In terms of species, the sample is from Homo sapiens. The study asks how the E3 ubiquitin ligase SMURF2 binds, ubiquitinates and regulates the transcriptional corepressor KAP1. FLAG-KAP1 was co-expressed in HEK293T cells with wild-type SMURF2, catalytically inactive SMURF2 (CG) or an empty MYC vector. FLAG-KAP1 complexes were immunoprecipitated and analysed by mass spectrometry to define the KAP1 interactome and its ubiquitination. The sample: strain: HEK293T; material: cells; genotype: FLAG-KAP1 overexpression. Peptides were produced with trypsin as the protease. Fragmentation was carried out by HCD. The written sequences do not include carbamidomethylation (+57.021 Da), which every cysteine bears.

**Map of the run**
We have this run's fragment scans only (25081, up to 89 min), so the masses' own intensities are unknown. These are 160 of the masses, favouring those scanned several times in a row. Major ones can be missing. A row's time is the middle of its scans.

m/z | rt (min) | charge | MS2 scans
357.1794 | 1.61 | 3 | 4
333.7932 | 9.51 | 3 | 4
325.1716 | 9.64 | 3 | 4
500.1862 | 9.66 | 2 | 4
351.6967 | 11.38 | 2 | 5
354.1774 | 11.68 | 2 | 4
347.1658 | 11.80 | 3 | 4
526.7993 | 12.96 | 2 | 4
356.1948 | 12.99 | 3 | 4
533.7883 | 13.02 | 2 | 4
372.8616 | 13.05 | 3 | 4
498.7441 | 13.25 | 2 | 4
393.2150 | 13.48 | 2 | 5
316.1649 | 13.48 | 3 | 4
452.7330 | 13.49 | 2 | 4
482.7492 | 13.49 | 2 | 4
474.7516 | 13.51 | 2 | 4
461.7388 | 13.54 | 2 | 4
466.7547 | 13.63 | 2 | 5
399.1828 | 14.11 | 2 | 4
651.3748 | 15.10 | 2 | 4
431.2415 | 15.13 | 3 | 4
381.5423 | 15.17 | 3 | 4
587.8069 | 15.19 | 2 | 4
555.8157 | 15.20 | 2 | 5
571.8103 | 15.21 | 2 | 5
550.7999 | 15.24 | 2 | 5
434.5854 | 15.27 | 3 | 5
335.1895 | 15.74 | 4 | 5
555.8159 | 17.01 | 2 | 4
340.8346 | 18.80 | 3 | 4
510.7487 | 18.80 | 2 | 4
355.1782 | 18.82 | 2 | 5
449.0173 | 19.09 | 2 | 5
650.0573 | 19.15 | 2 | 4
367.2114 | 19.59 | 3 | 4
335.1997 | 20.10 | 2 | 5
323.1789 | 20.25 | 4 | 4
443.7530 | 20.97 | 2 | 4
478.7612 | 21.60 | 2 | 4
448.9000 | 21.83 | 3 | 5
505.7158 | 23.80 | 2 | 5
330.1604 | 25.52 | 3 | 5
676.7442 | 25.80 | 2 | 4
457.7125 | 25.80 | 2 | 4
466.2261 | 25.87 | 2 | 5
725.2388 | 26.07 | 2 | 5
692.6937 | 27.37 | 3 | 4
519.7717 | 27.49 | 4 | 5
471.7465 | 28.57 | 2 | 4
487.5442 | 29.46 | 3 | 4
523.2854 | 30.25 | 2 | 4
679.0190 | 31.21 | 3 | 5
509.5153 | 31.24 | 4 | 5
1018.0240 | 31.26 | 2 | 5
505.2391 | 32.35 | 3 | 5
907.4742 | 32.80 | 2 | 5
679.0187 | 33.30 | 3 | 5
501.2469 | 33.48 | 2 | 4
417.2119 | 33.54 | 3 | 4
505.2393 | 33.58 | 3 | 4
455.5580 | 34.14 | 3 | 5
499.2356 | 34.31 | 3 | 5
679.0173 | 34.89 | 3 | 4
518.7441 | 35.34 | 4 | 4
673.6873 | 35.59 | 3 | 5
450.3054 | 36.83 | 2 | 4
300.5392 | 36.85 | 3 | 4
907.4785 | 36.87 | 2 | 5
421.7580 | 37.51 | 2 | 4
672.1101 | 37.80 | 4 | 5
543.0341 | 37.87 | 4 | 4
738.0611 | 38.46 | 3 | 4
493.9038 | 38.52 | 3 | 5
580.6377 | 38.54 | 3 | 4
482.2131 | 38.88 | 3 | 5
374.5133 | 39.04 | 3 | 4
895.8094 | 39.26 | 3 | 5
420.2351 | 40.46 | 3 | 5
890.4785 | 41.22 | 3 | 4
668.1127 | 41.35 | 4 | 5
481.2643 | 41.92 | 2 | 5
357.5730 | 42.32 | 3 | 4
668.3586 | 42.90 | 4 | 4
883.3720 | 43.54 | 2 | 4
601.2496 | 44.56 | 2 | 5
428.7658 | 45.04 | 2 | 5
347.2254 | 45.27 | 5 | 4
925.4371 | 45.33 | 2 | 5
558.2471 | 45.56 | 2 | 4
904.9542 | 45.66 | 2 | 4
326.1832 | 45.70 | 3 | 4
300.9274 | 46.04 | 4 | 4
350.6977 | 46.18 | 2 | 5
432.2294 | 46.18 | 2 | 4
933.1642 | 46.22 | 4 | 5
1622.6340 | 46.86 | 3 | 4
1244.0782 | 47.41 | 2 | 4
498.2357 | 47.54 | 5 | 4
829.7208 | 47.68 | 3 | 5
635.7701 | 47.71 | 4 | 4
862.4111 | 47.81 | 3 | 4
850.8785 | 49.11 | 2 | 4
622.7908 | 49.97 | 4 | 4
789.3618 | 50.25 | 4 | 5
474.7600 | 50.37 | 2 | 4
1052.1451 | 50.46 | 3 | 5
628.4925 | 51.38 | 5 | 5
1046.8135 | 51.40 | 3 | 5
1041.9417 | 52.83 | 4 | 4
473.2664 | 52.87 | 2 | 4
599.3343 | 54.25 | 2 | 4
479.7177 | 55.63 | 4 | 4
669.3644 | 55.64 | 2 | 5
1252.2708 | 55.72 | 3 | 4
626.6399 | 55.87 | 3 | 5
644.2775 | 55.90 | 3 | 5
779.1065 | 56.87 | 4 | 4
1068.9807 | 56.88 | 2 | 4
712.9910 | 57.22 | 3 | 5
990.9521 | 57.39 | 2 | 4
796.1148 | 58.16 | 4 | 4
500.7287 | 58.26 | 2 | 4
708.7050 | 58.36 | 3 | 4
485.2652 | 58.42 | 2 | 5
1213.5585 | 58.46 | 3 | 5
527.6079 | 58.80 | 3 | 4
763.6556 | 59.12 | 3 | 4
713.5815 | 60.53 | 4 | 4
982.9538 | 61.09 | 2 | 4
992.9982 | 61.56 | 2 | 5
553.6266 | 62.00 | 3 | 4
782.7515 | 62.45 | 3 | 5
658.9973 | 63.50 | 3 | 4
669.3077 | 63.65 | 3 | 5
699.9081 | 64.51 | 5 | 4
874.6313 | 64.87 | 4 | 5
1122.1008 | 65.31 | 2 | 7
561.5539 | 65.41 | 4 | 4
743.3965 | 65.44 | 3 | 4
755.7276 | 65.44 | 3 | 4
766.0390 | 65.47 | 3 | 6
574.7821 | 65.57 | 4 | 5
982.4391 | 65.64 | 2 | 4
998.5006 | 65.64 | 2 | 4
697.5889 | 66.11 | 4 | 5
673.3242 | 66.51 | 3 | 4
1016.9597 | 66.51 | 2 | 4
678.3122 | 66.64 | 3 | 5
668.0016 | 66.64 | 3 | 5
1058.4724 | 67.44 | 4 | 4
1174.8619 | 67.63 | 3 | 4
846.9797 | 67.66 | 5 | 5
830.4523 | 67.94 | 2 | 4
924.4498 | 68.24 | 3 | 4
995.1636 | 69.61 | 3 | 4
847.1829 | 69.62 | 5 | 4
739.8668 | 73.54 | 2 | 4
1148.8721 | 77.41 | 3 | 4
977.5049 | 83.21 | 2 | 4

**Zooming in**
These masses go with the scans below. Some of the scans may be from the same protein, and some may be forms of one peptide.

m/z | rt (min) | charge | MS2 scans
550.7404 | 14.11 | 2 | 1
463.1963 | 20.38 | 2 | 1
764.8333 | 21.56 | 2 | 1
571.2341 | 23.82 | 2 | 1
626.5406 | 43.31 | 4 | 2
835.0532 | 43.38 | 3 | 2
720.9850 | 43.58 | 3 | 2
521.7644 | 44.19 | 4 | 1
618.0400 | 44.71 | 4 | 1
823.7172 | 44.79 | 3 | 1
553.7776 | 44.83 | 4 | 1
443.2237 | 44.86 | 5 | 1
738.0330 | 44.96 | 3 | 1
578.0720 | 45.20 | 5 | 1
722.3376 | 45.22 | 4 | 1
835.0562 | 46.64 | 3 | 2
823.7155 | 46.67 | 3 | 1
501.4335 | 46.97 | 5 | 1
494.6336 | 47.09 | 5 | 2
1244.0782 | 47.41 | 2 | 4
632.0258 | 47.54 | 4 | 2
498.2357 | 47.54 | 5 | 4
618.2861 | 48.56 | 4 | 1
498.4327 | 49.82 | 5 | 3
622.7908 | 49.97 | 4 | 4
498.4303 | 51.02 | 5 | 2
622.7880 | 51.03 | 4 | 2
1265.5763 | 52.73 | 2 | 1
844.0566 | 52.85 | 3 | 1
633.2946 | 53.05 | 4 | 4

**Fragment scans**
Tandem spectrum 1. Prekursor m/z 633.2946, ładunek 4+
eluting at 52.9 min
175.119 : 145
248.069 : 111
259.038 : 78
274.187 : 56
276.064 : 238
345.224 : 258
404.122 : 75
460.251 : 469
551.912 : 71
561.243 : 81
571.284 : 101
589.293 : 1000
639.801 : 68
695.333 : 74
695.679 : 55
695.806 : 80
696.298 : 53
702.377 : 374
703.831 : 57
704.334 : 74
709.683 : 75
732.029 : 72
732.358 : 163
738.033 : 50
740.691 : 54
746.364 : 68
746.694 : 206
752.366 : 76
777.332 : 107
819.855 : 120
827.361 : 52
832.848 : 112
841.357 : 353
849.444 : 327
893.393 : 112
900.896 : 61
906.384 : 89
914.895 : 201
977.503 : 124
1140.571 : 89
What each peak is: 175.12 is y1+; 248.07 is a2+; 274.19 is y2+; 276.06 is b2+; 345.22 is y3+; 404.12 is b3+; 460.25 is y4+; 561.24 is b13+++; 571.28 is y5-H2O+; 589.29 is y5+; 702.38 is y6+; 709.68 is y17+++; 752.37 is y18+++; 777.33 is b12++; 832.85 is b13-NH3++; 841.36 is b13++; 849.44 is y7+; 906.38 is b14-NH3++; 914.90 is b14++; 977.50 is y8+; 1140.57 is y9+
Suggested sequence: DCQLNAHK(carb)DHQYQFLEDAVR
Assignment confidence: 0.85

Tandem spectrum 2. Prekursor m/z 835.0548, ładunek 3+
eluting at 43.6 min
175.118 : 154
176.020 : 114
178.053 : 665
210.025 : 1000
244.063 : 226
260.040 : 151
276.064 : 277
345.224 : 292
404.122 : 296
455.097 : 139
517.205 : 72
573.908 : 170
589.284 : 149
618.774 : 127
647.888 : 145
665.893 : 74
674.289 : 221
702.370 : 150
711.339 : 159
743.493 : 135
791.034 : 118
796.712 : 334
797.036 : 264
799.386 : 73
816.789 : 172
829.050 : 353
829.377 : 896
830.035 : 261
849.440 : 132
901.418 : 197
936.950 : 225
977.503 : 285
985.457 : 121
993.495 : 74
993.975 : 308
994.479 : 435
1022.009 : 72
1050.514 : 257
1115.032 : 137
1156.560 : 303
What each peak is: no ion series assigned
Suggested sequence: unknown

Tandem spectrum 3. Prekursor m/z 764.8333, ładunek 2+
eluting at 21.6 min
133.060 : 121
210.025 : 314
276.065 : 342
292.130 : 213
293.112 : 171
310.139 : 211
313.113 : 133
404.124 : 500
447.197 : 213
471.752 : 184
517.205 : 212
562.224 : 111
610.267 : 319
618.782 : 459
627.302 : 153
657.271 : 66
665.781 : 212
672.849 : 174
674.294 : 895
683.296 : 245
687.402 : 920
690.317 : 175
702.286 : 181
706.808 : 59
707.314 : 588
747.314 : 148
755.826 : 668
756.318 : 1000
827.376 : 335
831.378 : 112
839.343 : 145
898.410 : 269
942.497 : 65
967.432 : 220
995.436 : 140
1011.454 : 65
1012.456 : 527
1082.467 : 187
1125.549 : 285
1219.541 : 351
What each peak is: 276.07 is b2+; 292.13 is y2-H2O+; 293.11 is y2-NH3+; 310.14 is y2+; 404.12 is b3+; 447.20 is y3+; 517.21 is b4+; 562.22 is y4+; 610.27 is b10++; 618.78 is y10-NH3++; 627.30 is y10++; 665.78 is b11-NH3++; 674.29 is b11++; 690.32 is y5+; 702.29 is b6+; 707.31 is y11++; 755.83 is precursor-H2O++; 756.32 is precursor-NH3++; 827.38 is y6+; 839.34 is b7+; 898.41 is y7+; 967.43 is b8+; 995.44 is y8-NH3+; 1012.46 is y8+; 1082.47 is b9+; 1125.55 is y9+
Suggested sequence: DCQLNAHKDHQY
Assignment confidence: 0.99

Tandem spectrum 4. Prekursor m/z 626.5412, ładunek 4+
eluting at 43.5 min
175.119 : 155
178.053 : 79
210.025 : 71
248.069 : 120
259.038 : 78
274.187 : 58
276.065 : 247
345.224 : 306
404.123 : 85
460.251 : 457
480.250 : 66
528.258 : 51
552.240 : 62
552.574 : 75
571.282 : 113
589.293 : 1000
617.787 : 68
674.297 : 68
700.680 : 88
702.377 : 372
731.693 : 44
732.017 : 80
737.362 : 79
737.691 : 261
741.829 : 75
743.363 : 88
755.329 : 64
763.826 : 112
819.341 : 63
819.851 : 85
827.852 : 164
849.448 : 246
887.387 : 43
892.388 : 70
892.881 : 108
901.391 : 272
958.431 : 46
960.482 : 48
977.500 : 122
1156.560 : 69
What each peak is: no ion series assigned
Suggested sequence: unassigned

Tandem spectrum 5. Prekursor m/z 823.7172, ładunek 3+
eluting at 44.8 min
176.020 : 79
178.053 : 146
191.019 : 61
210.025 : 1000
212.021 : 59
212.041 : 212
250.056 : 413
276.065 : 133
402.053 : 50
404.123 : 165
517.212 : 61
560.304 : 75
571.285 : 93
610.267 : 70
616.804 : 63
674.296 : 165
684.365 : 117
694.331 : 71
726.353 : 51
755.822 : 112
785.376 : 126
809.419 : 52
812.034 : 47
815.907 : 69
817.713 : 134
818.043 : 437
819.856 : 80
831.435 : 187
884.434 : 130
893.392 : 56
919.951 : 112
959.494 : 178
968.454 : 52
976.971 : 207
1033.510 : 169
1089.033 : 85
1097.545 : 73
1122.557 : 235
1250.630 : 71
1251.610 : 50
Compared with scan 3, this peptide measures about 940.48 Da heavier. Shared peaks include that scan's b2+, b3+, b4+, b10++ and b11++. Shifted by that mass, divided by the ion's charge: that scan's y10++ to 1097.55 (y18++ here).
What each peak is: 276.07 is b2+; 404.12 is b3+; 517.21 is b4+; 571.29 is y5+; 610.27 is b10++; 616.80 is y10-H2O++; 674.30 is b11++; 684.37 is y6+; 755.82 is b12++; 785.38 is y19+++; 815.91 is y13++; 817.71 is precursor-H2O+++; 818.04 is precursor-NH3+++; 819.86 is b13++; 831.44 is y7+; 884.43 is y14++; 893.39 is b14++; 919.95 is y15++; 959.49 is y8+; 968.45 is y16-NH3++; 976.97 is y16++; 1033.51 is y17++; 1089.03 is y18-NH3++; 1097.55 is y18++; 1122.56 is y9+
Suggested sequence: DCQLNAHKDHQYQFLED(-h2o)AVR
Assignment confidence: 0.50
Not ruled out: DCQLNAHKDHQYQFLE(-h2o)DAVR (0.35)

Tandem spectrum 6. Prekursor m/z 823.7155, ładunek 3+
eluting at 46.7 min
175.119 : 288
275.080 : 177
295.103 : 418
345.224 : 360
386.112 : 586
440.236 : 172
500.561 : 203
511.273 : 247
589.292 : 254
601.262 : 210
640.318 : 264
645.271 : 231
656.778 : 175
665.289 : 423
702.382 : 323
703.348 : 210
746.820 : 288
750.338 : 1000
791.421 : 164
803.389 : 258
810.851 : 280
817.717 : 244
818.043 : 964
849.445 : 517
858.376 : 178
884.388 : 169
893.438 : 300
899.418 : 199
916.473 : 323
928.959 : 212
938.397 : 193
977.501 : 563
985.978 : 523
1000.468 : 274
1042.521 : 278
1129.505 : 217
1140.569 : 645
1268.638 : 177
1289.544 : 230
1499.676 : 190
Compared with scan 1, the neutral mass is about 61.02 Da lighter. Shared peaks include that scan's y1+, y3+, y5+, y6+, y7+, y8+ and y9+. Shifted by that mass, divided by the ion's charge: scan 1's b12++ to 746.82, b13++ to 810.85, b14++ to 884.39.
What each peak is: 175.12 is y1+; 345.22 is y3+; 386.11 is b3+; 589.29 is y5+; 601.26 is b10++; 656.78 is b11-NH3++; 665.29 is b11++; 702.38 is y6+; 703.35 is y11++; 746.82 is b12++; 810.85 is b13++; 817.72 is precursor-H2O+++; 818.04 is precursor-NH3+++; 849.45 is y7+; 884.39 is b14++; 893.44 is y14++; 928.96 is y15++; 977.50 is y8+; 985.98 is y16++; 1042.52 is y17++; 1140.57 is y9+; 1268.64 is y10+
Suggested sequence: D(-h2o)CQLNAHKDHQYQFLEDAVR
Assignment confidence: 0.90

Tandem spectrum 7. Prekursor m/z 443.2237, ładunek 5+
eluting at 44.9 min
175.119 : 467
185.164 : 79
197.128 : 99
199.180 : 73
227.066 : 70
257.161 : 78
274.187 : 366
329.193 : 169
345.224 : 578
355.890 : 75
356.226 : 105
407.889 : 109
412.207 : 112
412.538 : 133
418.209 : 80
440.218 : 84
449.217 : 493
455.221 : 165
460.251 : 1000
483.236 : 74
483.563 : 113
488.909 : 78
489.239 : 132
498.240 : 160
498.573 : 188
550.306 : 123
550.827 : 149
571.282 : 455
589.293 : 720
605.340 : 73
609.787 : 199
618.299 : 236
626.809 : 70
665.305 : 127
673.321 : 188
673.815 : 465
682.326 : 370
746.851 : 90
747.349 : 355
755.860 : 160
Compared with scan 6, this peptide measures about 257.04 Da lighter. The peaks in common include scan 6's y1+, y3+ and y5+. Moved by the same mass, divided by the ion's charge: scan 6's b12++ to 618.30 (b10++ here), b13++ to 682.33 (b11++ here), b14++ to 755.86 (b12++ here).
What each peak is: 175.12 is y1+; 257.16 is y2-NH3+; 274.19 is y2+; 345.22 is y3+; 412.54 is b10+++; 455.22 is b11+++; 460.25 is y4+; 571.28 is y5-H2O+; 589.29 is y5+; 609.79 is b10-NH3++; 618.30 is b10++; 673.32 is b11-H2O++; 673.82 is b11-NH3++; 682.33 is b11++; 746.85 is b12-H2O++; 747.35 is b12-NH3++; 755.86 is b12++
Suggested sequence: QLNAHKDHQYQFLEDAVR
Assignment confidence: 0.90

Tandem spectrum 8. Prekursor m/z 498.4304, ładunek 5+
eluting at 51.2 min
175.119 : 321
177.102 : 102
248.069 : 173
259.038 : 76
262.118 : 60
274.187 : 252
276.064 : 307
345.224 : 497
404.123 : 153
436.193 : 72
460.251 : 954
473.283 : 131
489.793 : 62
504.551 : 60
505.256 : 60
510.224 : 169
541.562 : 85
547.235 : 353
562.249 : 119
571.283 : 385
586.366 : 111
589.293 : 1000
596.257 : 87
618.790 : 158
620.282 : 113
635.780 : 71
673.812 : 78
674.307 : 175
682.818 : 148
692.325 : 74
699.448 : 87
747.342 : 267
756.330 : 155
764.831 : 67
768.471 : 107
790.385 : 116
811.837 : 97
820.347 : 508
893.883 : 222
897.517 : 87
Compared with scan 6, this peptide measures about 18.99 Da heavier. The peaks in common include scan 6's y1+, y3+ and y5+. Shifted by that mass, divided by the ion's charge: that scan's b13++ to 820.35, b14++ to 893.88.
What each peak is: 175.12 is y1+; 248.07 is a2+; 274.19 is y2+; 276.06 is b2+; 345.22 is y3+; 404.12 is b3+; 460.25 is y4+; 504.55 is b12+++; 547.24 is b13+++; 571.28 is y5-H2O+; 589.29 is y5+; 596.26 is b14+++; 811.84 is b13-NH3++; 820.35 is b13++; 893.88 is b14++
Suggested sequence: DCQLN(deam)AHKDHQYQFLEDAVR
Assignment confidence: 0.60
Not ruled out: DCQLNAHKDHQ(deam)YQFLEDAVR (0.30)

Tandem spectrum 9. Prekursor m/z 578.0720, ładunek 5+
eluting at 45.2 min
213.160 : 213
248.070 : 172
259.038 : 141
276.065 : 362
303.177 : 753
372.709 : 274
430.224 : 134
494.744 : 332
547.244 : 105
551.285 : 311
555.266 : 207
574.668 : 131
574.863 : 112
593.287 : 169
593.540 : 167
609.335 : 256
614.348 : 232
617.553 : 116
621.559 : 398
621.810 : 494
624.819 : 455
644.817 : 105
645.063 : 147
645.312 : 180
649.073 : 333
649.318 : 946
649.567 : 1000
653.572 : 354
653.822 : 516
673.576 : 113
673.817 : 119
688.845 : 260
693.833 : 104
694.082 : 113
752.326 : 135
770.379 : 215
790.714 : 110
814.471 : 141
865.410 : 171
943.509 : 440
What each peak is: 248.07 is a2+; 276.07 is b2+; 303.18 is y2+; 372.71 is y6++; 430.22 is y7++; 494.74 is y8++; 551.29 is y9++; 574.67 is precursor-NH3^5; 624.82 is y10++; 688.85 is y11++; 770.38 is y12++; 790.71 is y19+++
Suggested sequence: DCQLNAHKDHQYQFLEDAVRN(deam)QR
Assignment confidence: 0.85

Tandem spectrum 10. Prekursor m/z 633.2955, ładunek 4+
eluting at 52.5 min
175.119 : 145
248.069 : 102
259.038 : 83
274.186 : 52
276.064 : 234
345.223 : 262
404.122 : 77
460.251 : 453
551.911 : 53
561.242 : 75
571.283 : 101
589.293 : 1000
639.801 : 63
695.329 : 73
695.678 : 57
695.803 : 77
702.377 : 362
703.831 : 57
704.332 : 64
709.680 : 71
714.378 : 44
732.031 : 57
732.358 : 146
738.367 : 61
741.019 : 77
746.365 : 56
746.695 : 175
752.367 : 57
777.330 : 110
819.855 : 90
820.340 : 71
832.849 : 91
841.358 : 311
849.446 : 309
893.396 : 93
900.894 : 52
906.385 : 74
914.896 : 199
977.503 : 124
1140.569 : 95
Same precursor as scan 1 and at about the same time. Shared peaks include that scan's y4+, y5+, y6+, y7+, y8+, y9+, y17+++ and y18+++.
What each peak is: 175.12 is y1+; 248.07 is a2+; 274.19 is y2+; 276.06 is b2+; 345.22 is y3+; 404.12 is b3+; 460.25 is y4+; 561.24 is b13+++; 571.28 is y5-H2O+; 589.29 is y5+; 695.80 is b11++; 702.38 is y6+; 709.68 is y17+++; 752.37 is y18+++; 777.33 is b12++; 832.85 is b13-NH3++; 841.36 is b13++; 849.45 is y7+; 906.39 is b14-NH3++; 914.90 is b14++; 977.50 is y8+; 1140.57 is y9+
Suggested sequence: DCQLNAHK(carb)DHQYQFLEDAVR
Assignment confidence: 0.85

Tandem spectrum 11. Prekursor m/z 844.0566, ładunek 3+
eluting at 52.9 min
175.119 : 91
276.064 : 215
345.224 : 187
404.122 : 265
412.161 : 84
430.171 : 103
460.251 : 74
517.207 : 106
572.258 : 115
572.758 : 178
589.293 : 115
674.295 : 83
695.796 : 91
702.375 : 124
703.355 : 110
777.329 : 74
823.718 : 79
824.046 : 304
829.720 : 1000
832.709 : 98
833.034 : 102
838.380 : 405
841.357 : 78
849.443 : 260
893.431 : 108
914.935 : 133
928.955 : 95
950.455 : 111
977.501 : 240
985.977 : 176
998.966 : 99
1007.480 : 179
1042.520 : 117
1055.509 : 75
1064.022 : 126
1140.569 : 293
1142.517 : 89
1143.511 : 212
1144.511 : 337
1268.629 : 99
Same neutral mass as scan 1, at another charge and at about the same time. Shared peaks include scan 1's y1+, y3+, y4+, y5+, y6+, y7+, y8+ and y9+.
What each peak is: 175.12 is y1+; 276.06 is b2+; 345.22 is y3+; 404.12 is b3+; 460.25 is y4+; 517.21 is b4+; 589.29 is y5+; 695.80 is b11++; 702.38 is y6+; 777.33 is b12++; 838.38 is precursor-NH3+++; 841.36 is b13++; 849.44 is y7+; 914.94 is y14++; 950.46 is y15++; 977.50 is y8+; 998.97 is y16-NH3++; 1007.48 is y16++; 1055.51 is y17-NH3++; 1064.02 is y17++; 1140.57 is y9+; 1268.63 is y10+
Suggested sequence: DCQLNAHK(carb)DHQYQFLEDAVR
Assignment confidence: 0.85

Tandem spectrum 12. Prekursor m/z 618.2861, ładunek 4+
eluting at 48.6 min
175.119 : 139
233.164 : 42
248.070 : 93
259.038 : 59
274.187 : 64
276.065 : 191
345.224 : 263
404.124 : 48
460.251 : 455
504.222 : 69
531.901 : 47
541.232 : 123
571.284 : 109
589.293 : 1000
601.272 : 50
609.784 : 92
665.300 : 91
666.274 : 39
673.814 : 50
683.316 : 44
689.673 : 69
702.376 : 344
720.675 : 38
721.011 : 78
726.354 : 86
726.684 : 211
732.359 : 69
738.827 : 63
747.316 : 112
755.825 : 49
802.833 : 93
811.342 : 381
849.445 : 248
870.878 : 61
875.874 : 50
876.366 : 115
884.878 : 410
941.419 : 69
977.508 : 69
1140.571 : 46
What each peak is: 175.12 is y1+; 248.07 is a2+; 274.19 is y2+; 276.07 is b2+; 345.22 is y3+; 404.12 is b3+; 460.25 is y4+; 541.23 is b13+++; 571.28 is y5-H2O+; 589.29 is y5+; 689.67 is y17+++; 702.38 is y6+; 732.36 is y18+++; 747.32 is b12++; 802.83 is b13-NH3++; 811.34 is b13++; 849.45 is y7+; 875.87 is b14-H2O++; 876.37 is b14-NH3++; 884.88 is b14++; 941.42 is b15++; 977.51 is y8+; 1140.57 is y9+
Suggested sequence: DCQLN(-nh3)AHKDHQYQFLEDAVR
Assignment confidence: 0.45
Not ruled out: DCQLNAHKDHQ(-nh3)YQFLEDAVR (0.20)

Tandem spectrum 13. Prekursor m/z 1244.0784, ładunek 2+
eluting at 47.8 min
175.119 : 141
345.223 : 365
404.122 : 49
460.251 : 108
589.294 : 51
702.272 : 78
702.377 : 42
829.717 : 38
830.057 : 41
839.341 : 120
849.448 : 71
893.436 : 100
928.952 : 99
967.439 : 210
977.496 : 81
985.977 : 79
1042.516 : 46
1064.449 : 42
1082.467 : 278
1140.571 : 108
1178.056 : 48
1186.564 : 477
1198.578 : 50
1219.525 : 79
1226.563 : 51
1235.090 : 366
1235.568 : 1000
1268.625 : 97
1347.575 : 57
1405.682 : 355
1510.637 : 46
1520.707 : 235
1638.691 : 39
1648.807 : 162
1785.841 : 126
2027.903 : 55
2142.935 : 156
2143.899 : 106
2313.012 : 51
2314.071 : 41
Against scan 6, the neutral mass is about 18.02 Da heavier. Shared peaks include scan 6's y7+, y8+, y9+, y10+, y14++, y15++, y16++ and y17++. Moved by the same mass: that scan's b3+ to 404.12.
What each peak is: 175.12 is y1+; 345.22 is y3+; 404.12 is b3+; 460.25 is y4+; 589.29 is y5+; 702.38 is y6+; 839.34 is b7+; 849.45 is y7+; 893.44 is y14++; 928.95 is y15++; 967.44 is b8+; 977.50 is y8+; 985.98 is y16++; 1042.52 is y17++; 1064.45 is b9-H2O+; 1082.47 is b9+; 1140.57 is y9+; 1178.06 is y19-NH3++; 1186.56 is y19++; 1219.53 is b10+; 1235.57 is precursor-NH3++; 1268.63 is y10+; 1347.58 is b11+; 1405.68 is y11+; 1510.64 is b12+; 1520.71 is y12+; 1638.69 is b13+; 1648.81 is y13+; 1785.84 is y14+; 2027.90 is b16+; 2142.94 is b17+; 2313.01 is b19+
Suggested sequence: DCQLNAHKDHQYQFLEDAVR
Assignment confidence: 0.99

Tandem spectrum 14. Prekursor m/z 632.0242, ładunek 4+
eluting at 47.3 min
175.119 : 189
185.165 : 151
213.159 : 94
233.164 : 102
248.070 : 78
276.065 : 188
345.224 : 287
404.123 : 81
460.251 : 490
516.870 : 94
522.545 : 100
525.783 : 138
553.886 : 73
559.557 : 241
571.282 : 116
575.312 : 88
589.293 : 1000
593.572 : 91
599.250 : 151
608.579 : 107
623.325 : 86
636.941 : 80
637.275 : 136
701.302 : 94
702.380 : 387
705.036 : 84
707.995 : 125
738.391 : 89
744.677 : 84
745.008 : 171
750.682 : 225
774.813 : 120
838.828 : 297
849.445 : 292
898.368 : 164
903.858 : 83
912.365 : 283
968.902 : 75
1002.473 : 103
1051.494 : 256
What each peak is: 175.12 is y1+; 248.07 is a2+; 276.07 is b2+; 345.22 is y3+; 404.12 is b3+; 460.25 is y4+; 516.87 is b12+++; 559.56 is b13+++; 571.28 is y5-H2O+; 589.29 is y5+; 608.58 is b14+++; 702.38 is y6+; 708.00 is y17+++; 750.68 is y18+++; 838.83 is b13++; 849.45 is y7+; 903.86 is b14-NH3++; 912.37 is b14++; 968.90 is b15++
Suggested sequence: DCQLNAHKDHQYQFLEDAVR, carrying a calcium ion in place of two protons (+37.947 Da) at an undetermined site
Assignment confidence: 0.40

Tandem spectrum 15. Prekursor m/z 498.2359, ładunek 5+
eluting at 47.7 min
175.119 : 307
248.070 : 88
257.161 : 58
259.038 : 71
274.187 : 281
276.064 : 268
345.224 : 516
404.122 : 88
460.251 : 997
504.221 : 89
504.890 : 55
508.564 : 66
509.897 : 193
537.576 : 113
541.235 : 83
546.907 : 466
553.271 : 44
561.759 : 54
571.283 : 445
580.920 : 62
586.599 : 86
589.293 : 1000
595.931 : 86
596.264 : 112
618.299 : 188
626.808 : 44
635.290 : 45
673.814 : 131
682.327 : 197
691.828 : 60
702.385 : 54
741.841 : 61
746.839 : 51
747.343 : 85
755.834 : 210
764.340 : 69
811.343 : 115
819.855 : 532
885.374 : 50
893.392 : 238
Same neutral mass as scan 13, in a different charge state and at about the same time. Recurring here: scan 13's b3+, y1+, y3+, y4+ and y5+.
What each peak is: 175.12 is y1+; 248.07 is a2+; 257.16 is y2-NH3+; 274.19 is y2+; 276.06 is b2+; 345.22 is y3+; 404.12 is b3+; 460.25 is y4+; 504.22 is b12+++; 546.91 is b13+++; 571.28 is y5-H2O+; 589.29 is y5+; 595.93 is b14+++; 596.26 is b14+++ iso1; 755.83 is b12++; 811.34 is b13-NH3++; 819.86 is b13++; 893.39 is b14++
Suggested sequence: DCQLNAHKDHQYQFLEDAVR
Assignment confidence: 0.99

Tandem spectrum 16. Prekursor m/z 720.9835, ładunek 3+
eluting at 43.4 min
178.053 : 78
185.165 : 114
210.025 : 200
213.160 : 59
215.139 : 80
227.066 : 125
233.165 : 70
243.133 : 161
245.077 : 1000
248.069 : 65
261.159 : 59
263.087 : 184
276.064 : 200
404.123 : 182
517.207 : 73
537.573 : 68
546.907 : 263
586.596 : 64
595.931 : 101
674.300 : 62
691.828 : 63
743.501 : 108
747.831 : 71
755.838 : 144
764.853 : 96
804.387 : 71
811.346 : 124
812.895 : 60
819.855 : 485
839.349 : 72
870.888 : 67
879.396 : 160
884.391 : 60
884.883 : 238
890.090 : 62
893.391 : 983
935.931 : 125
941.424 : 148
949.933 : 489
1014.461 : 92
Against scan 13, the neutral mass is about 326.21 Da lighter. Shared peaks include that scan's b3+ and b7+. Moved by the same mass: scan 13's y5+ to 263.09 (y2+ here).
What each peak is: 215.14 is int LE-CO; 233.17 is int FL-CO; 243.13 is int LE; 245.08 is y2-H2O+; 248.07 is a2+; 261.16 is int FL; 263.09 is y2+; 276.06 is b2+; 404.12 is b3+; 517.21 is b4+; 674.30 is b11++; 811.35 is b13-NH3++; 819.86 is b13++; 839.35 is b7+; 884.39 is b14-H2O++; 884.88 is b14-NH3++; 893.39 is b14++; 941.42 is b15-NH3++; 949.93 is b15++; 1014.46 is b16++
Suggested sequence: DCQLNAHKDHQYQFLED
Assignment confidence: 0.99

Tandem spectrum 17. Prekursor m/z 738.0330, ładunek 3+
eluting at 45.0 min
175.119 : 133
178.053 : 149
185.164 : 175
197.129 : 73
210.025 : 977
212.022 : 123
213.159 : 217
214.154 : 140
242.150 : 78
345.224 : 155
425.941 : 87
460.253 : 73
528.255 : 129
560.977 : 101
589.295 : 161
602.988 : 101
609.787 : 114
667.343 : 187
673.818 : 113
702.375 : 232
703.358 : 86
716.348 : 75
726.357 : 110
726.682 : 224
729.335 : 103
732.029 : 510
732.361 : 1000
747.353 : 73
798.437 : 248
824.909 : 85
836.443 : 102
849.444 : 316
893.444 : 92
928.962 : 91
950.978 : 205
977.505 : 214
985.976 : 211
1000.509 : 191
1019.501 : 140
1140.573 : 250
Same neutral mass as scan 7, in a different charge state and at about the same time. The peaks in common include that scan's y1+, y3+, y4+ and y5+.
What each peak is: 175.12 is y1+; 214.15 is a2+; 242.15 is b2+; 345.22 is y3+; 460.25 is y4+; 528.26 is b9-NH3++; 589.30 is y5+; 609.79 is b10-NH3++; 673.82 is b11-NH3++; 702.38 is y6+; 703.36 is y11++; 732.03 is precursor-H2O+++; 732.36 is precursor-NH3+++; 747.35 is b12-NH3++; 824.91 is y13++; 849.44 is y7+; 893.44 is y14++; 928.96 is y15++; 977.51 is y8+; 985.98 is y16++; 1019.50 is b17++; 1140.57 is y9+
Suggested sequence: QLNAHKDHQYQFLEDAVR
Assignment confidence: 0.99

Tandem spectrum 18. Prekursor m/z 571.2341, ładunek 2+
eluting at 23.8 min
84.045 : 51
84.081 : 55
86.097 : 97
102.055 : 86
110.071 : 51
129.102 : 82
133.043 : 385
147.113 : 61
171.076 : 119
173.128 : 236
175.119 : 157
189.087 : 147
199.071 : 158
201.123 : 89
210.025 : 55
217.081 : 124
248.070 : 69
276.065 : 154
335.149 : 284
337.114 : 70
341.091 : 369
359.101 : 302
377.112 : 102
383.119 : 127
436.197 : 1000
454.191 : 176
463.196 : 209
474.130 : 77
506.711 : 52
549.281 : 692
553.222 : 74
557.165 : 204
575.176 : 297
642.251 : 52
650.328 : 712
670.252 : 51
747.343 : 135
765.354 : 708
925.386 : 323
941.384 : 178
What each peak is: 84.05 is imm(E-H2O); 86.10 is imm(L/I); 102.06 is a1+; 133.04 is imm(C(cam)); 175.12 is y1+; 189.09 is a2+; 199.07 is b2-H2O+; 217.08 is b2+; 248.07 is int SC; 276.07 is int CD; 335.15 is y2+; 359.10 is b3-H2O+; 377.11 is b3+; 436.20 is y3+; 454.19 is y7-H2O++; 463.20 is y7++; 474.13 is b4-H2O+; 506.71 is y8++; 549.28 is y4+; 575.18 is b5-H2O+; 650.33 is y5+; 747.34 is y6-H2O+; 765.35 is y6+; 925.39 is y7+
Suggested sequence: ESCDTLTCR
Assignment confidence: 0.99

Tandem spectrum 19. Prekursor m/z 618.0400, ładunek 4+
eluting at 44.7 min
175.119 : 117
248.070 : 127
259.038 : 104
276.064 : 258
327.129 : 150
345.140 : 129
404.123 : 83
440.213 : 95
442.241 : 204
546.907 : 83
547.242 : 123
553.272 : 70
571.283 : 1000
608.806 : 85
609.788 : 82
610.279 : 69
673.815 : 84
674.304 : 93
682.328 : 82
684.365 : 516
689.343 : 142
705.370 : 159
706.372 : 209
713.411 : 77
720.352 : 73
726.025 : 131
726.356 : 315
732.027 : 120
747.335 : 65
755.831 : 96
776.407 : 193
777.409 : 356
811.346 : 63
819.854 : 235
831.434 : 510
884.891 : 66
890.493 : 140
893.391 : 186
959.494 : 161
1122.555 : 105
Against scan 13, this peptide measures about 18.01 Da lighter. Recurring here: that scan's b3+ and y1+. Moved by the same mass: that scan's y4+ to 442.24, y5+ to 571.28, y6+ to 684.37, y7+ to 831.43, y8+ to 959.49.
What each peak is: 175.12 is y1+; 248.07 is a2+; 276.06 is b2+; 404.12 is b3+; 442.24 is y4+; 546.91 is b13+++; 547.24 is b13+++ iso1; 553.27 is y5-H2O+; 571.28 is y5+; 684.37 is y6+; 689.34 is y17+++; 732.03 is y18+++; 755.83 is b12++; 811.35 is b13-NH3++; 819.85 is b13++; 831.43 is y7+; 893.39 is b14++; 959.49 is y8+; 1122.56 is y9+
Suggested sequence: DCQLNAHKDHQYQFLED(-h2o)AVR
Assignment confidence: 0.85

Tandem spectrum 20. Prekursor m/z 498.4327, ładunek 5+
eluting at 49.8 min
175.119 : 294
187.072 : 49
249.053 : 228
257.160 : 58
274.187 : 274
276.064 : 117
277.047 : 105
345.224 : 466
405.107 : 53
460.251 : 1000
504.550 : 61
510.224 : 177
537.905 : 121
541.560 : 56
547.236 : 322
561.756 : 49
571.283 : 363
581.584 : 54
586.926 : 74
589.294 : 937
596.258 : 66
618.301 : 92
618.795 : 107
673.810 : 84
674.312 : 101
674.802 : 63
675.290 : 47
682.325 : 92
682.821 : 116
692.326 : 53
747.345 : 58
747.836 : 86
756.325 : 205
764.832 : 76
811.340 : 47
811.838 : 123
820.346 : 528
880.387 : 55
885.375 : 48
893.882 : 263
Compared with scan 15, this peptide measures about 0.98 Da heavier. The peaks in common include scan 15's b2+, y1+, y2+, y3+, y4+ and y5+. Moved by the same mass, divided by the ion's charge: that scan's b3+ to 405.11, b12++ to 756.33, b12+++ to 504.55, b13++ to 820.35, b13+++ to 547.24.
What each peak is: 175.12 is y1+; 187.07 is int DA; 257.16 is y2-NH3+; 274.19 is y2+; 276.06 is b2+; 345.22 is y3+; 405.11 is b3+; 460.25 is y4+; 504.55 is b12+++; 547.24 is b13+++; 571.28 is y5-H2O+; 589.29 is y5+; 596.26 is b14+++; 756.33 is b12++; 811.34 is b13-H2O++; 811.84 is b13-NH3++; 820.35 is b13++; 885.38 is b14-NH3++; 893.88 is b14++
Suggested sequence: DCQ(deam)LNAHKDHQYQFLEDAVR
Assignment confidence: 0.75
Not ruled out: DCQLN(deam)AHKDHQYQFLEDAVR (0.15); DCQLNAHKDHQ(deam)YQFLEDAVR (0.05)

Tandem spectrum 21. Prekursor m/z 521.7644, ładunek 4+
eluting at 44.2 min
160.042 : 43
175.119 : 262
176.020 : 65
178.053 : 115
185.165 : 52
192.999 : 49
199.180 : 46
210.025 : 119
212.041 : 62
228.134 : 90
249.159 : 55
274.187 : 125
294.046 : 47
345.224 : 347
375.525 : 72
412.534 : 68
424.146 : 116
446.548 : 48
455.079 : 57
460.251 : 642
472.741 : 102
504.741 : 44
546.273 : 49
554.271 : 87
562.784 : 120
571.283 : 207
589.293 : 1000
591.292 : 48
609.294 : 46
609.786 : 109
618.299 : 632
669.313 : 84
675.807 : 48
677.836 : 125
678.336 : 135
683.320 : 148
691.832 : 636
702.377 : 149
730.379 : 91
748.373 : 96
Against scan 17, this peptide measures about 128.05 Da lighter. Shared peaks include that scan's y1+, y3+, y4+, y5+ and y6+.
What each peak is: 175.12 is y1+; 228.13 is b2+; 274.19 is y2+; 345.22 is y3+; 412.53 is b10+++; 460.25 is y4+; 472.74 is b8++; 554.27 is b9++; 571.28 is y5-H2O+; 589.29 is y5+; 609.29 is b10-H2O++; 609.79 is b10-NH3++; 618.30 is b10++; 683.32 is b11-NH3++; 691.83 is b11++; 702.38 is y6+; 748.37 is b12++
Suggested sequence: LNAHKDHQYQFLEDAVR
Assignment confidence: 0.99

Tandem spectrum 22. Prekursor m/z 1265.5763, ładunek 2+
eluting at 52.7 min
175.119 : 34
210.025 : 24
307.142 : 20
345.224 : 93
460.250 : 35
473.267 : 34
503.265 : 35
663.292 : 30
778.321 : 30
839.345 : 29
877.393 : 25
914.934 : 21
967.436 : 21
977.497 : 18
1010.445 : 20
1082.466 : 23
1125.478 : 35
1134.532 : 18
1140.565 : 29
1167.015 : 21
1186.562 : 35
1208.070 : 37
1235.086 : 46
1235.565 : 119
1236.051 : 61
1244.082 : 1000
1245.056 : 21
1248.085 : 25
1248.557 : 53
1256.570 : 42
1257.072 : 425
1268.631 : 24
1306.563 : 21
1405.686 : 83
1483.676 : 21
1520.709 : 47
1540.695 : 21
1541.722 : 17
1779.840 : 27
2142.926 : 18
Same neutral mass as scan 11, in a different charge state and at about the same time. The peaks in common include scan 11's y1+, y3+, y4+, y8+, y9+, y10+ and y14++.
What each peak is: 175.12 is y1+; 345.22 is y3+; 460.25 is y4+; 839.35 is b7+; 914.93 is y14++; 977.50 is y8+; 1010.45 is b8+; 1125.48 is b9+; 1140.57 is y9+; 1208.07 is y19++; 1256.57 is precursor-H2O++; 1257.07 is precursor-NH3++; 1268.63 is y10+; 1405.69 is y11+; 1520.71 is y12+
Suggested sequence: DCQLNAHK(carb)DHQYQFLEDAVR
Assignment confidence: 0.90

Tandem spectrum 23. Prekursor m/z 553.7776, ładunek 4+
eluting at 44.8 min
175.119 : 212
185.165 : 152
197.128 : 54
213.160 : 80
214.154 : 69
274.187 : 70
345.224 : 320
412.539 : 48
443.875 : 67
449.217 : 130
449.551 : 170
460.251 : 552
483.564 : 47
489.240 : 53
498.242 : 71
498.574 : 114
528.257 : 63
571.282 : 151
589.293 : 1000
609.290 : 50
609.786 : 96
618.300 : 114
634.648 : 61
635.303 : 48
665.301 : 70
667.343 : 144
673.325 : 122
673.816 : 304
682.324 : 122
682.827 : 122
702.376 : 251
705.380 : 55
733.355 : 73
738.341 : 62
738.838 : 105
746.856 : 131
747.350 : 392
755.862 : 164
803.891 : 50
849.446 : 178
Same neutral mass as scan 7, in a different charge state and at about the same time. Shared peaks include scan 7's b10+++, b11++, b12++, y1+, y2+, y3+, y4+ and y5+.
What each peak is: 175.12 is y1+; 214.15 is a2+; 274.19 is y2+; 345.22 is y3+; 412.54 is b10+++; 460.25 is y4+; 528.26 is b9-NH3++; 571.28 is y5-H2O+; 589.29 is y5+; 609.29 is b10-H2O++; 609.79 is b10-NH3++; 618.30 is b10++; 673.33 is b11-H2O++; 673.82 is b11-NH3++; 682.32 is b11++; 682.83 is b11++ iso1; 702.38 is y6+; 746.86 is b12-H2O++; 747.35 is b12-NH3++; 755.86 is b12++; 803.89 is b13-NH3++; 849.45 is y7+
Suggested sequence: QLNAHKDHQYQFLEDAVR
Assignment confidence: 0.90

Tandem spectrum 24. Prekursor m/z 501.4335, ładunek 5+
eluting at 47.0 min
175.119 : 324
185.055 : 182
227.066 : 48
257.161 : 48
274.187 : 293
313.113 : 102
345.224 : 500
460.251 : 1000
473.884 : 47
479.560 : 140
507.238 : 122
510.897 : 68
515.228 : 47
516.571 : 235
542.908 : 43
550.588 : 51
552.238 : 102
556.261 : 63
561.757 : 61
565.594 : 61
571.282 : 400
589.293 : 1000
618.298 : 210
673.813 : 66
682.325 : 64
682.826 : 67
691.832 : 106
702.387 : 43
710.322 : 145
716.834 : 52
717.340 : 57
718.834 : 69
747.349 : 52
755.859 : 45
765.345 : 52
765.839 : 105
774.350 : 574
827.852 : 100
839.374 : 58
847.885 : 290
What each peak is: 175.12 is y1+; 257.16 is y2-NH3+; 274.19 is y2+; 345.22 is y3+; 460.25 is y4+; 552.24 is b13+++; 571.28 is y5-H2O+; 589.29 is y5+; 827.85 is b13++
Suggested sequence: DCQLNAH(ox)KDHQYQFLEDAVR
Assignment confidence: 0.20
Not ruled out: DCQLNAHKDH(ox)QYQFLEDAVR (0.20)

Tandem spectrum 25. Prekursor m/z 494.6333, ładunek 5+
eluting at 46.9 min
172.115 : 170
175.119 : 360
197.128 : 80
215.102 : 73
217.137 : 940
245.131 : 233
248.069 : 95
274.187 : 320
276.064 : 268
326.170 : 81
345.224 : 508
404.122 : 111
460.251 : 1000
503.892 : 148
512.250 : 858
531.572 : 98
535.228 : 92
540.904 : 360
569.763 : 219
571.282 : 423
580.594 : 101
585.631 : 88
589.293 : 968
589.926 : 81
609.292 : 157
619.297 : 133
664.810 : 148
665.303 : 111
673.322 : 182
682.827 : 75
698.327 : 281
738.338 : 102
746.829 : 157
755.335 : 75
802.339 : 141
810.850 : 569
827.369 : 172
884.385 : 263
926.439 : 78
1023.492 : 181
The same neutral mass as scan 19, in a different charge state, but 2 min later. A modification may sit on another residue here, which would move the fragments between the two sites. Shared peaks include that scan's b2+, b3+ and y1+.
What each peak is: 175.12 is y1+; 248.07 is a2+; 274.19 is y2+; 276.06 is b2+; 345.22 is y3+; 404.12 is b3+; 460.25 is y4+; 540.90 is b13+++; 571.28 is y5-H2O+; 589.29 is y5+; 589.93 is b14+++; 746.83 is b12++; 802.34 is b13-NH3++; 810.85 is b13++; 884.39 is b14++
Suggested sequence: DCQLNAHKD(-h2o)HQYQFLEDAVR
Assignment confidence: 0.75

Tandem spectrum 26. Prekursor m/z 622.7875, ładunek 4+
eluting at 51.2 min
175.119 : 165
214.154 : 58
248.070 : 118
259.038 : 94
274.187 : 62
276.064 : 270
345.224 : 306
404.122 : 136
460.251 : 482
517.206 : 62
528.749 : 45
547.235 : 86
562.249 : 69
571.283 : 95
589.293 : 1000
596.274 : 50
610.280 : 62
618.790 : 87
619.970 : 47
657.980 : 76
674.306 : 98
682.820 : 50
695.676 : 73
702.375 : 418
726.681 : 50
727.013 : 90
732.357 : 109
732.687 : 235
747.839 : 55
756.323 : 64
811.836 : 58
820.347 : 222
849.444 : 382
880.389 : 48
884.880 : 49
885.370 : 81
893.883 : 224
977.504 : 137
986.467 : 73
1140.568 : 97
Relative to scan 15, the neutral mass is about 0.98 Da heavier. Shared peaks include scan 15's b2+, b3+, y1+, y2+, y3+, y4+ and y5+. Shifted by that mass, divided by the ion's charge: that scan's b12++ to 756.32, b13++ to 820.35, b13+++ to 547.24, b14++ to 893.88.
What each peak is: 175.12 is y1+; 248.07 is a2+; 274.19 is y2+; 276.06 is b2+; 345.22 is y3+; 404.12 is b3+; 460.25 is y4+; 517.21 is b4+; 547.24 is b13+++; 571.28 is y5-H2O+; 589.29 is y5+; 657.98 is y16+++; 695.68 is y17+++; 702.38 is y6+; 756.32 is b12++; 811.84 is b13-NH3++; 820.35 is b13++; 849.44 is y7+; 884.88 is b14-H2O++; 885.37 is b14-NH3++; 893.88 is b14++; 977.50 is y8+; 986.47 is y16++; 1140.57 is y9+
Suggested sequence: DCQLN(deam)AHKDHQYQFLEDAVR
Assignment confidence: 0.65
Not ruled out: DCQLNAHKDHQ(deam)YQFLEDAVR (0.25)

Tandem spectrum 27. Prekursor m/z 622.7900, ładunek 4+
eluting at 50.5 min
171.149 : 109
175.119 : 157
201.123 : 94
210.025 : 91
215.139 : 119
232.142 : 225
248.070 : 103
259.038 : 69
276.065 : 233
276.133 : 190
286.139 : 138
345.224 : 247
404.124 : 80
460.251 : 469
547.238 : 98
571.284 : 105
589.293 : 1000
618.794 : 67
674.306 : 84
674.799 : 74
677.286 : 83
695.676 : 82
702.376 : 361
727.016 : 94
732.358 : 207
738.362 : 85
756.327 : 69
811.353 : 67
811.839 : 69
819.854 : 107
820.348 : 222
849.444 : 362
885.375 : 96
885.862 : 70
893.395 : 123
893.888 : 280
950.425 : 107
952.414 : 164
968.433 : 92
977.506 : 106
Compared with scan 15, the neutral mass is about 0.99 Da heavier. Recurring here: that scan's b2+, b3+, y1+, y3+, y4+ and y5+. Moved by the same mass, divided by the ion's charge: that scan's b12++ to 756.33, b13++ to 820.35, b13+++ to 547.24, b14++ to 893.89.
What each peak is: 175.12 is y1+; 248.07 is a2+; 276.07 is b2+; 276.13 is int QF; 286.14 is int DAV; 345.22 is y3+; 404.12 is b3+; 460.25 is y4+; 547.24 is b13+++; 571.28 is y5-H2O+; 589.29 is y5+; 695.68 is y17+++; 702.38 is y6+; 738.36 is y18+++; 756.33 is b12++; 811.84 is b13-NH3++; 820.35 is b13++; 849.44 is y7+; 885.38 is b14-NH3++; 893.89 is b14++; 950.43 is b15++; 968.43 is b8+; 977.51 is y8+
Suggested sequence: DCQLN(deam)AHKDHQYQFLEDAVR
Assignment confidence: 0.60
Not ruled out: DCQLNAHKDHQ(deam)YQFLEDAVR (0.20)

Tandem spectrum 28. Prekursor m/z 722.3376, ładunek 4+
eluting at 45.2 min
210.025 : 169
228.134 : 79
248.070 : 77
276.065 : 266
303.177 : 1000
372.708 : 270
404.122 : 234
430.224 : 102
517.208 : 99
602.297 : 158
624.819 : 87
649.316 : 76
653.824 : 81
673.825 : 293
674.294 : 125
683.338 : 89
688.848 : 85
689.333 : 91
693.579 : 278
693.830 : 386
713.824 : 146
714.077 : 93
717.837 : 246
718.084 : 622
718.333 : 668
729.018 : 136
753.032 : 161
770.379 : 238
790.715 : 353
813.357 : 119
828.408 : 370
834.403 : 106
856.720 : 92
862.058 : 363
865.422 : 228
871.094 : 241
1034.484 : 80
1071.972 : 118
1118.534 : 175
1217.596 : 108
The same neutral mass as scan 9, at another charge and at about the same time. The peaks in common include that scan's b2+, y2+, y6++, y7++, y10++, y11++, y12++ and y19+++.
What each peak is: 228.13 is int LN; 248.07 is a2+; 276.07 is b2+; 303.18 is y2+; 372.71 is y6++; 404.12 is b3+; 430.22 is y7++; 517.21 is b4+; 602.30 is y14+++; 624.82 is y10++; 674.29 is b11++; 683.34 is y16+++; 688.85 is y11++; 693.58 is y22++++; 693.83 is y22++++ iso1; 717.84 is precursor-H2O++++; 718.08 is precursor-NH3++++; 718.33 is precursor-NH3++++ iso1; 729.02 is y17+++; 770.38 is y12++; 790.72 is y19+++; 828.41 is y20+++; 834.40 is y13++; 862.06 is b21+++; 871.09 is y21+++; 1071.97 is b17++
Suggested sequence: DCQLNAHKDHQYQFLEDAVRN(deam)QR
Assignment confidence: 0.95

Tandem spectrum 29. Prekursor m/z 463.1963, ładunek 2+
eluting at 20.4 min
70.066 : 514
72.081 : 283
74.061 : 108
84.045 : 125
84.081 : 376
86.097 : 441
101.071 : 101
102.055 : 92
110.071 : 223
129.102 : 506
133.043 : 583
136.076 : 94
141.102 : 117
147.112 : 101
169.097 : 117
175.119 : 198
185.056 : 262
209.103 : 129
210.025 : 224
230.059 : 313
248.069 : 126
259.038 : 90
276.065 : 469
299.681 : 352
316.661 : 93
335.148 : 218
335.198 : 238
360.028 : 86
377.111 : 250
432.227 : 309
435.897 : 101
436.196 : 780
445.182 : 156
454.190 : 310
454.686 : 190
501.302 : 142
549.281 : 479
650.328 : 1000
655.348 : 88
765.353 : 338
Relative to scan 18, the neutral mass is about 216.08 Da lighter. Shared peaks include that scan's y1+, y2+, y3+, y4+, y5+ and y6+.
What each peak is: 74.06 is imm(T); 86.10 is imm(L/I); 133.04 is a1+; 175.12 is y1+; 248.07 is a2+; 276.07 is b2+; 316.66 is y5-H2O++; 335.15 is y2+; 377.11 is b3+; 436.20 is y3+; 454.19 is precursor-H2O++; 454.69 is precursor-NH3++; 549.28 is y4+; 650.33 is y5+; 765.35 is y6+
Suggested sequence: CDTLTCR
Assignment confidence: 0.99

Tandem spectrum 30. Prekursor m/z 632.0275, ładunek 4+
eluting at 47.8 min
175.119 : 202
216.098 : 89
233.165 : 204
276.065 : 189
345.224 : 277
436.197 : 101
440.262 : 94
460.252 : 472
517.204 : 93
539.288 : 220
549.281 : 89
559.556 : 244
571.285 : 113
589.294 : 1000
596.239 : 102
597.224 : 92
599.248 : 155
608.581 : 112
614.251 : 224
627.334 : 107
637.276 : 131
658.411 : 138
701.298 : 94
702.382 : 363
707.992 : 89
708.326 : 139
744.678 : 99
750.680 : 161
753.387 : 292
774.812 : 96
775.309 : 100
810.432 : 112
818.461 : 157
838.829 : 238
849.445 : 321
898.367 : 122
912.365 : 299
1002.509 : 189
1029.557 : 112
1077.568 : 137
Against scan 15, the neutral mass is about 37.94 Da heavier. Shared peaks include scan 15's b2+, y1+, y3+, y4+ and y5+. Shifted by that mass, divided by the ion's charge: scan 15's b13++ to 838.83, b13+++ to 559.56, b14++ to 912.37, b14+++ to 608.58.
What each peak is: 175.12 is y1+; 276.07 is b2+; 345.22 is y3+; 460.25 is y4+; 517.20 is b4+; 559.56 is b13+++; 571.29 is y5-H2O+; 589.29 is y5+; 608.58 is b14+++; 702.38 is y6+; 707.99 is y17+++; 708.33 is y17+++ iso1; 750.68 is y18+++; 838.83 is b13++; 849.45 is y7+; 912.37 is b14++
Suggested sequence: DCQLNAHKDHQYQFLEDAVR, carrying a calcium ion in place of two protons (+37.947 Da) at an undetermined site
Assignment confidence: 0.90

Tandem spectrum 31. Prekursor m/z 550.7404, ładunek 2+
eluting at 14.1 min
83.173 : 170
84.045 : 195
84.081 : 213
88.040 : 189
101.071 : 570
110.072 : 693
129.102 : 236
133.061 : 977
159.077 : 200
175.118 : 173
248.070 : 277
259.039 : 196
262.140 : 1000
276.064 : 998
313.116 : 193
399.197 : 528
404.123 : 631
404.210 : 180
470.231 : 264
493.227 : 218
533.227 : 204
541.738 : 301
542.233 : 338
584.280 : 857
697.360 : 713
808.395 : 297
Against scan 3, the neutral mass is about 428.19 Da lighter. The peaks in common include scan 3's b2+ and b3+. Moved by the same mass, divided by the ion's charge: scan 3's y6+ to 399.20 (y3+ here), y7+ to 470.23 (y4+ here), y8+ to 584.28 (y5+ here), y9+ to 697.36 (y6+ here), y11++ to 493.23 (y8++ here).
What each peak is: 84.05 is imm(Q-NH3); 84.08 is imm(K-NH3); 88.04 is a1+; 101.07 is imm(Q); 110.07 is imm(H); 248.07 is a2+; 262.14 is y2+; 276.06 is b2+; 399.20 is y3+; 404.12 is b3+; 404.21 is y7-H2O++; 470.23 is y4+; 493.23 is y8++; 541.74 is precursor-H2O++; 542.23 is precursor-NH3++; 584.28 is y5+; 697.36 is y6+; 808.40 is y7-NH3+
Suggested sequence: DCQLNAHKD
Assignment confidence: 0.99

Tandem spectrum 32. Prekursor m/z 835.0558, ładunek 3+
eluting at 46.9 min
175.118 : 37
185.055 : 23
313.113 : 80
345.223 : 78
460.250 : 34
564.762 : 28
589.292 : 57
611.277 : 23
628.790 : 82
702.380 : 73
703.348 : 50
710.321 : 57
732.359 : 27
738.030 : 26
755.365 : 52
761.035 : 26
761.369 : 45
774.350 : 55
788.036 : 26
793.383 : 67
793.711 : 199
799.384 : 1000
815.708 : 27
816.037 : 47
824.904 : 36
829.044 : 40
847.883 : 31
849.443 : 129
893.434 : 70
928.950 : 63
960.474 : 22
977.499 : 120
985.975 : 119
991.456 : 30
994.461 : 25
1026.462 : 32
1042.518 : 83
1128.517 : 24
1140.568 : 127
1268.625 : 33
What each peak is: no ion series assigned
Suggested sequence: not identified

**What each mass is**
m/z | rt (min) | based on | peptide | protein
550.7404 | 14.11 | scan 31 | DCQLNAHKD | TRIM28
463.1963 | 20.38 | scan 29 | CDTLTCR | TRIM28
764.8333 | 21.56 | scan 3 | DCQLNAHKDHQY | TRIM28
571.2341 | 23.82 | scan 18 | ESCDTLTCR | TRIM28
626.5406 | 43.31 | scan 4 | unlabelled | -
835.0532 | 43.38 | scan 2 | unlabelled | -
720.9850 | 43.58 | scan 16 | DCQLNAHKDHQYQFLED | TRIM28
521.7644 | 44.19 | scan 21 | LNAHKDHQYQFLEDAVR | TRIM28
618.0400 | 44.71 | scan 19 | DCQLNAHKDHQYQFLED(-h2o)AVR | TRIM28
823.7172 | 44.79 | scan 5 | DCQLNAHKDHQYQFLED(-h2o)AVR (site uncertain) | TRIM28
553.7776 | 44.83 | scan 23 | QLNAHKDHQYQFLEDAVR | TRIM28
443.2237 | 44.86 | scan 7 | QLNAHKDHQYQFLEDAVR | TRIM28
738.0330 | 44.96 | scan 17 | QLNAHKDHQYQFLEDAVR | TRIM28
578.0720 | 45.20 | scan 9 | DCQLNAHKDHQYQFLEDAVRN(deam)QR | TRIM28
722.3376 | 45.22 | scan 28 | DCQLNAHKDHQYQFLEDAVRN(deam)QR | TRIM28
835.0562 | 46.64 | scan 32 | unlabelled | -
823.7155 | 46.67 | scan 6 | D(-h2o)CQLNAHKDHQYQFLEDAVR | TRIM28
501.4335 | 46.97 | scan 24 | DCQLNAH(ox)KDHQYQFLEDAVR (only a guess) | TRIM28, if the peptide is right
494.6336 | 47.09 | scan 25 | DCQLNAHKD(-h2o)HQYQFLEDAVR (uncertain) | TRIM28, if the peptide is right
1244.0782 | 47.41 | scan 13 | DCQLNAHKDHQYQFLEDAVR | TRIM28
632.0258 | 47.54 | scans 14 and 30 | DCQLNAHKDHQYQFLEDAVR + a calcium ion in place of two protons (+37.947 Da) (site open) | TRIM28
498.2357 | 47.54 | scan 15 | DCQLNAHKDHQYQFLEDAVR | TRIM28
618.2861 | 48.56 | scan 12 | DCQLN(-nh3)AHKDHQYQFLEDAVR (only a guess) | TRIM28, if the peptide is right
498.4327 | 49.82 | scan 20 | DCQ(deam)LNAHKDHQYQFLEDAVR (site uncertain) | TRIM28
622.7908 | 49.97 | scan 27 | DCQLN(deam)AHKDHQYQFLEDAVR (site uncertain) | TRIM28
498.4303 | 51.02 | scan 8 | DCQLN(deam)AHKDHQYQFLEDAVR (site uncertain) | TRIM28
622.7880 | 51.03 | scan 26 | DCQLN(deam)AHKDHQYQFLEDAVR (site uncertain) | TRIM28
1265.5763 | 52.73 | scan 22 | DCQLNAHK(carb)DHQYQFLEDAVR | TRIM28
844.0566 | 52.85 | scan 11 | DCQLNAHK(carb)DHQYQFLEDAVR | TRIM28
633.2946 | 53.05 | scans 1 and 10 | DCQLNAHK(carb)DHQYQFLEDAVR | TRIM28

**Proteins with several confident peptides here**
- Scans 1, 3, 5, 6, 7, 8, 9, 10, 11, 13, 15, 16, 17, 18, 19, 20, 21, 22, 23, 26, 27, 28, 29, 30 and 31: 9 peptides of Transcription intermediary factor 1-beta (TRIM28, Q13263). These scans cover residues 222-253 of its 835 residues. Scans 12, 14, 24 and 25 may belong here too.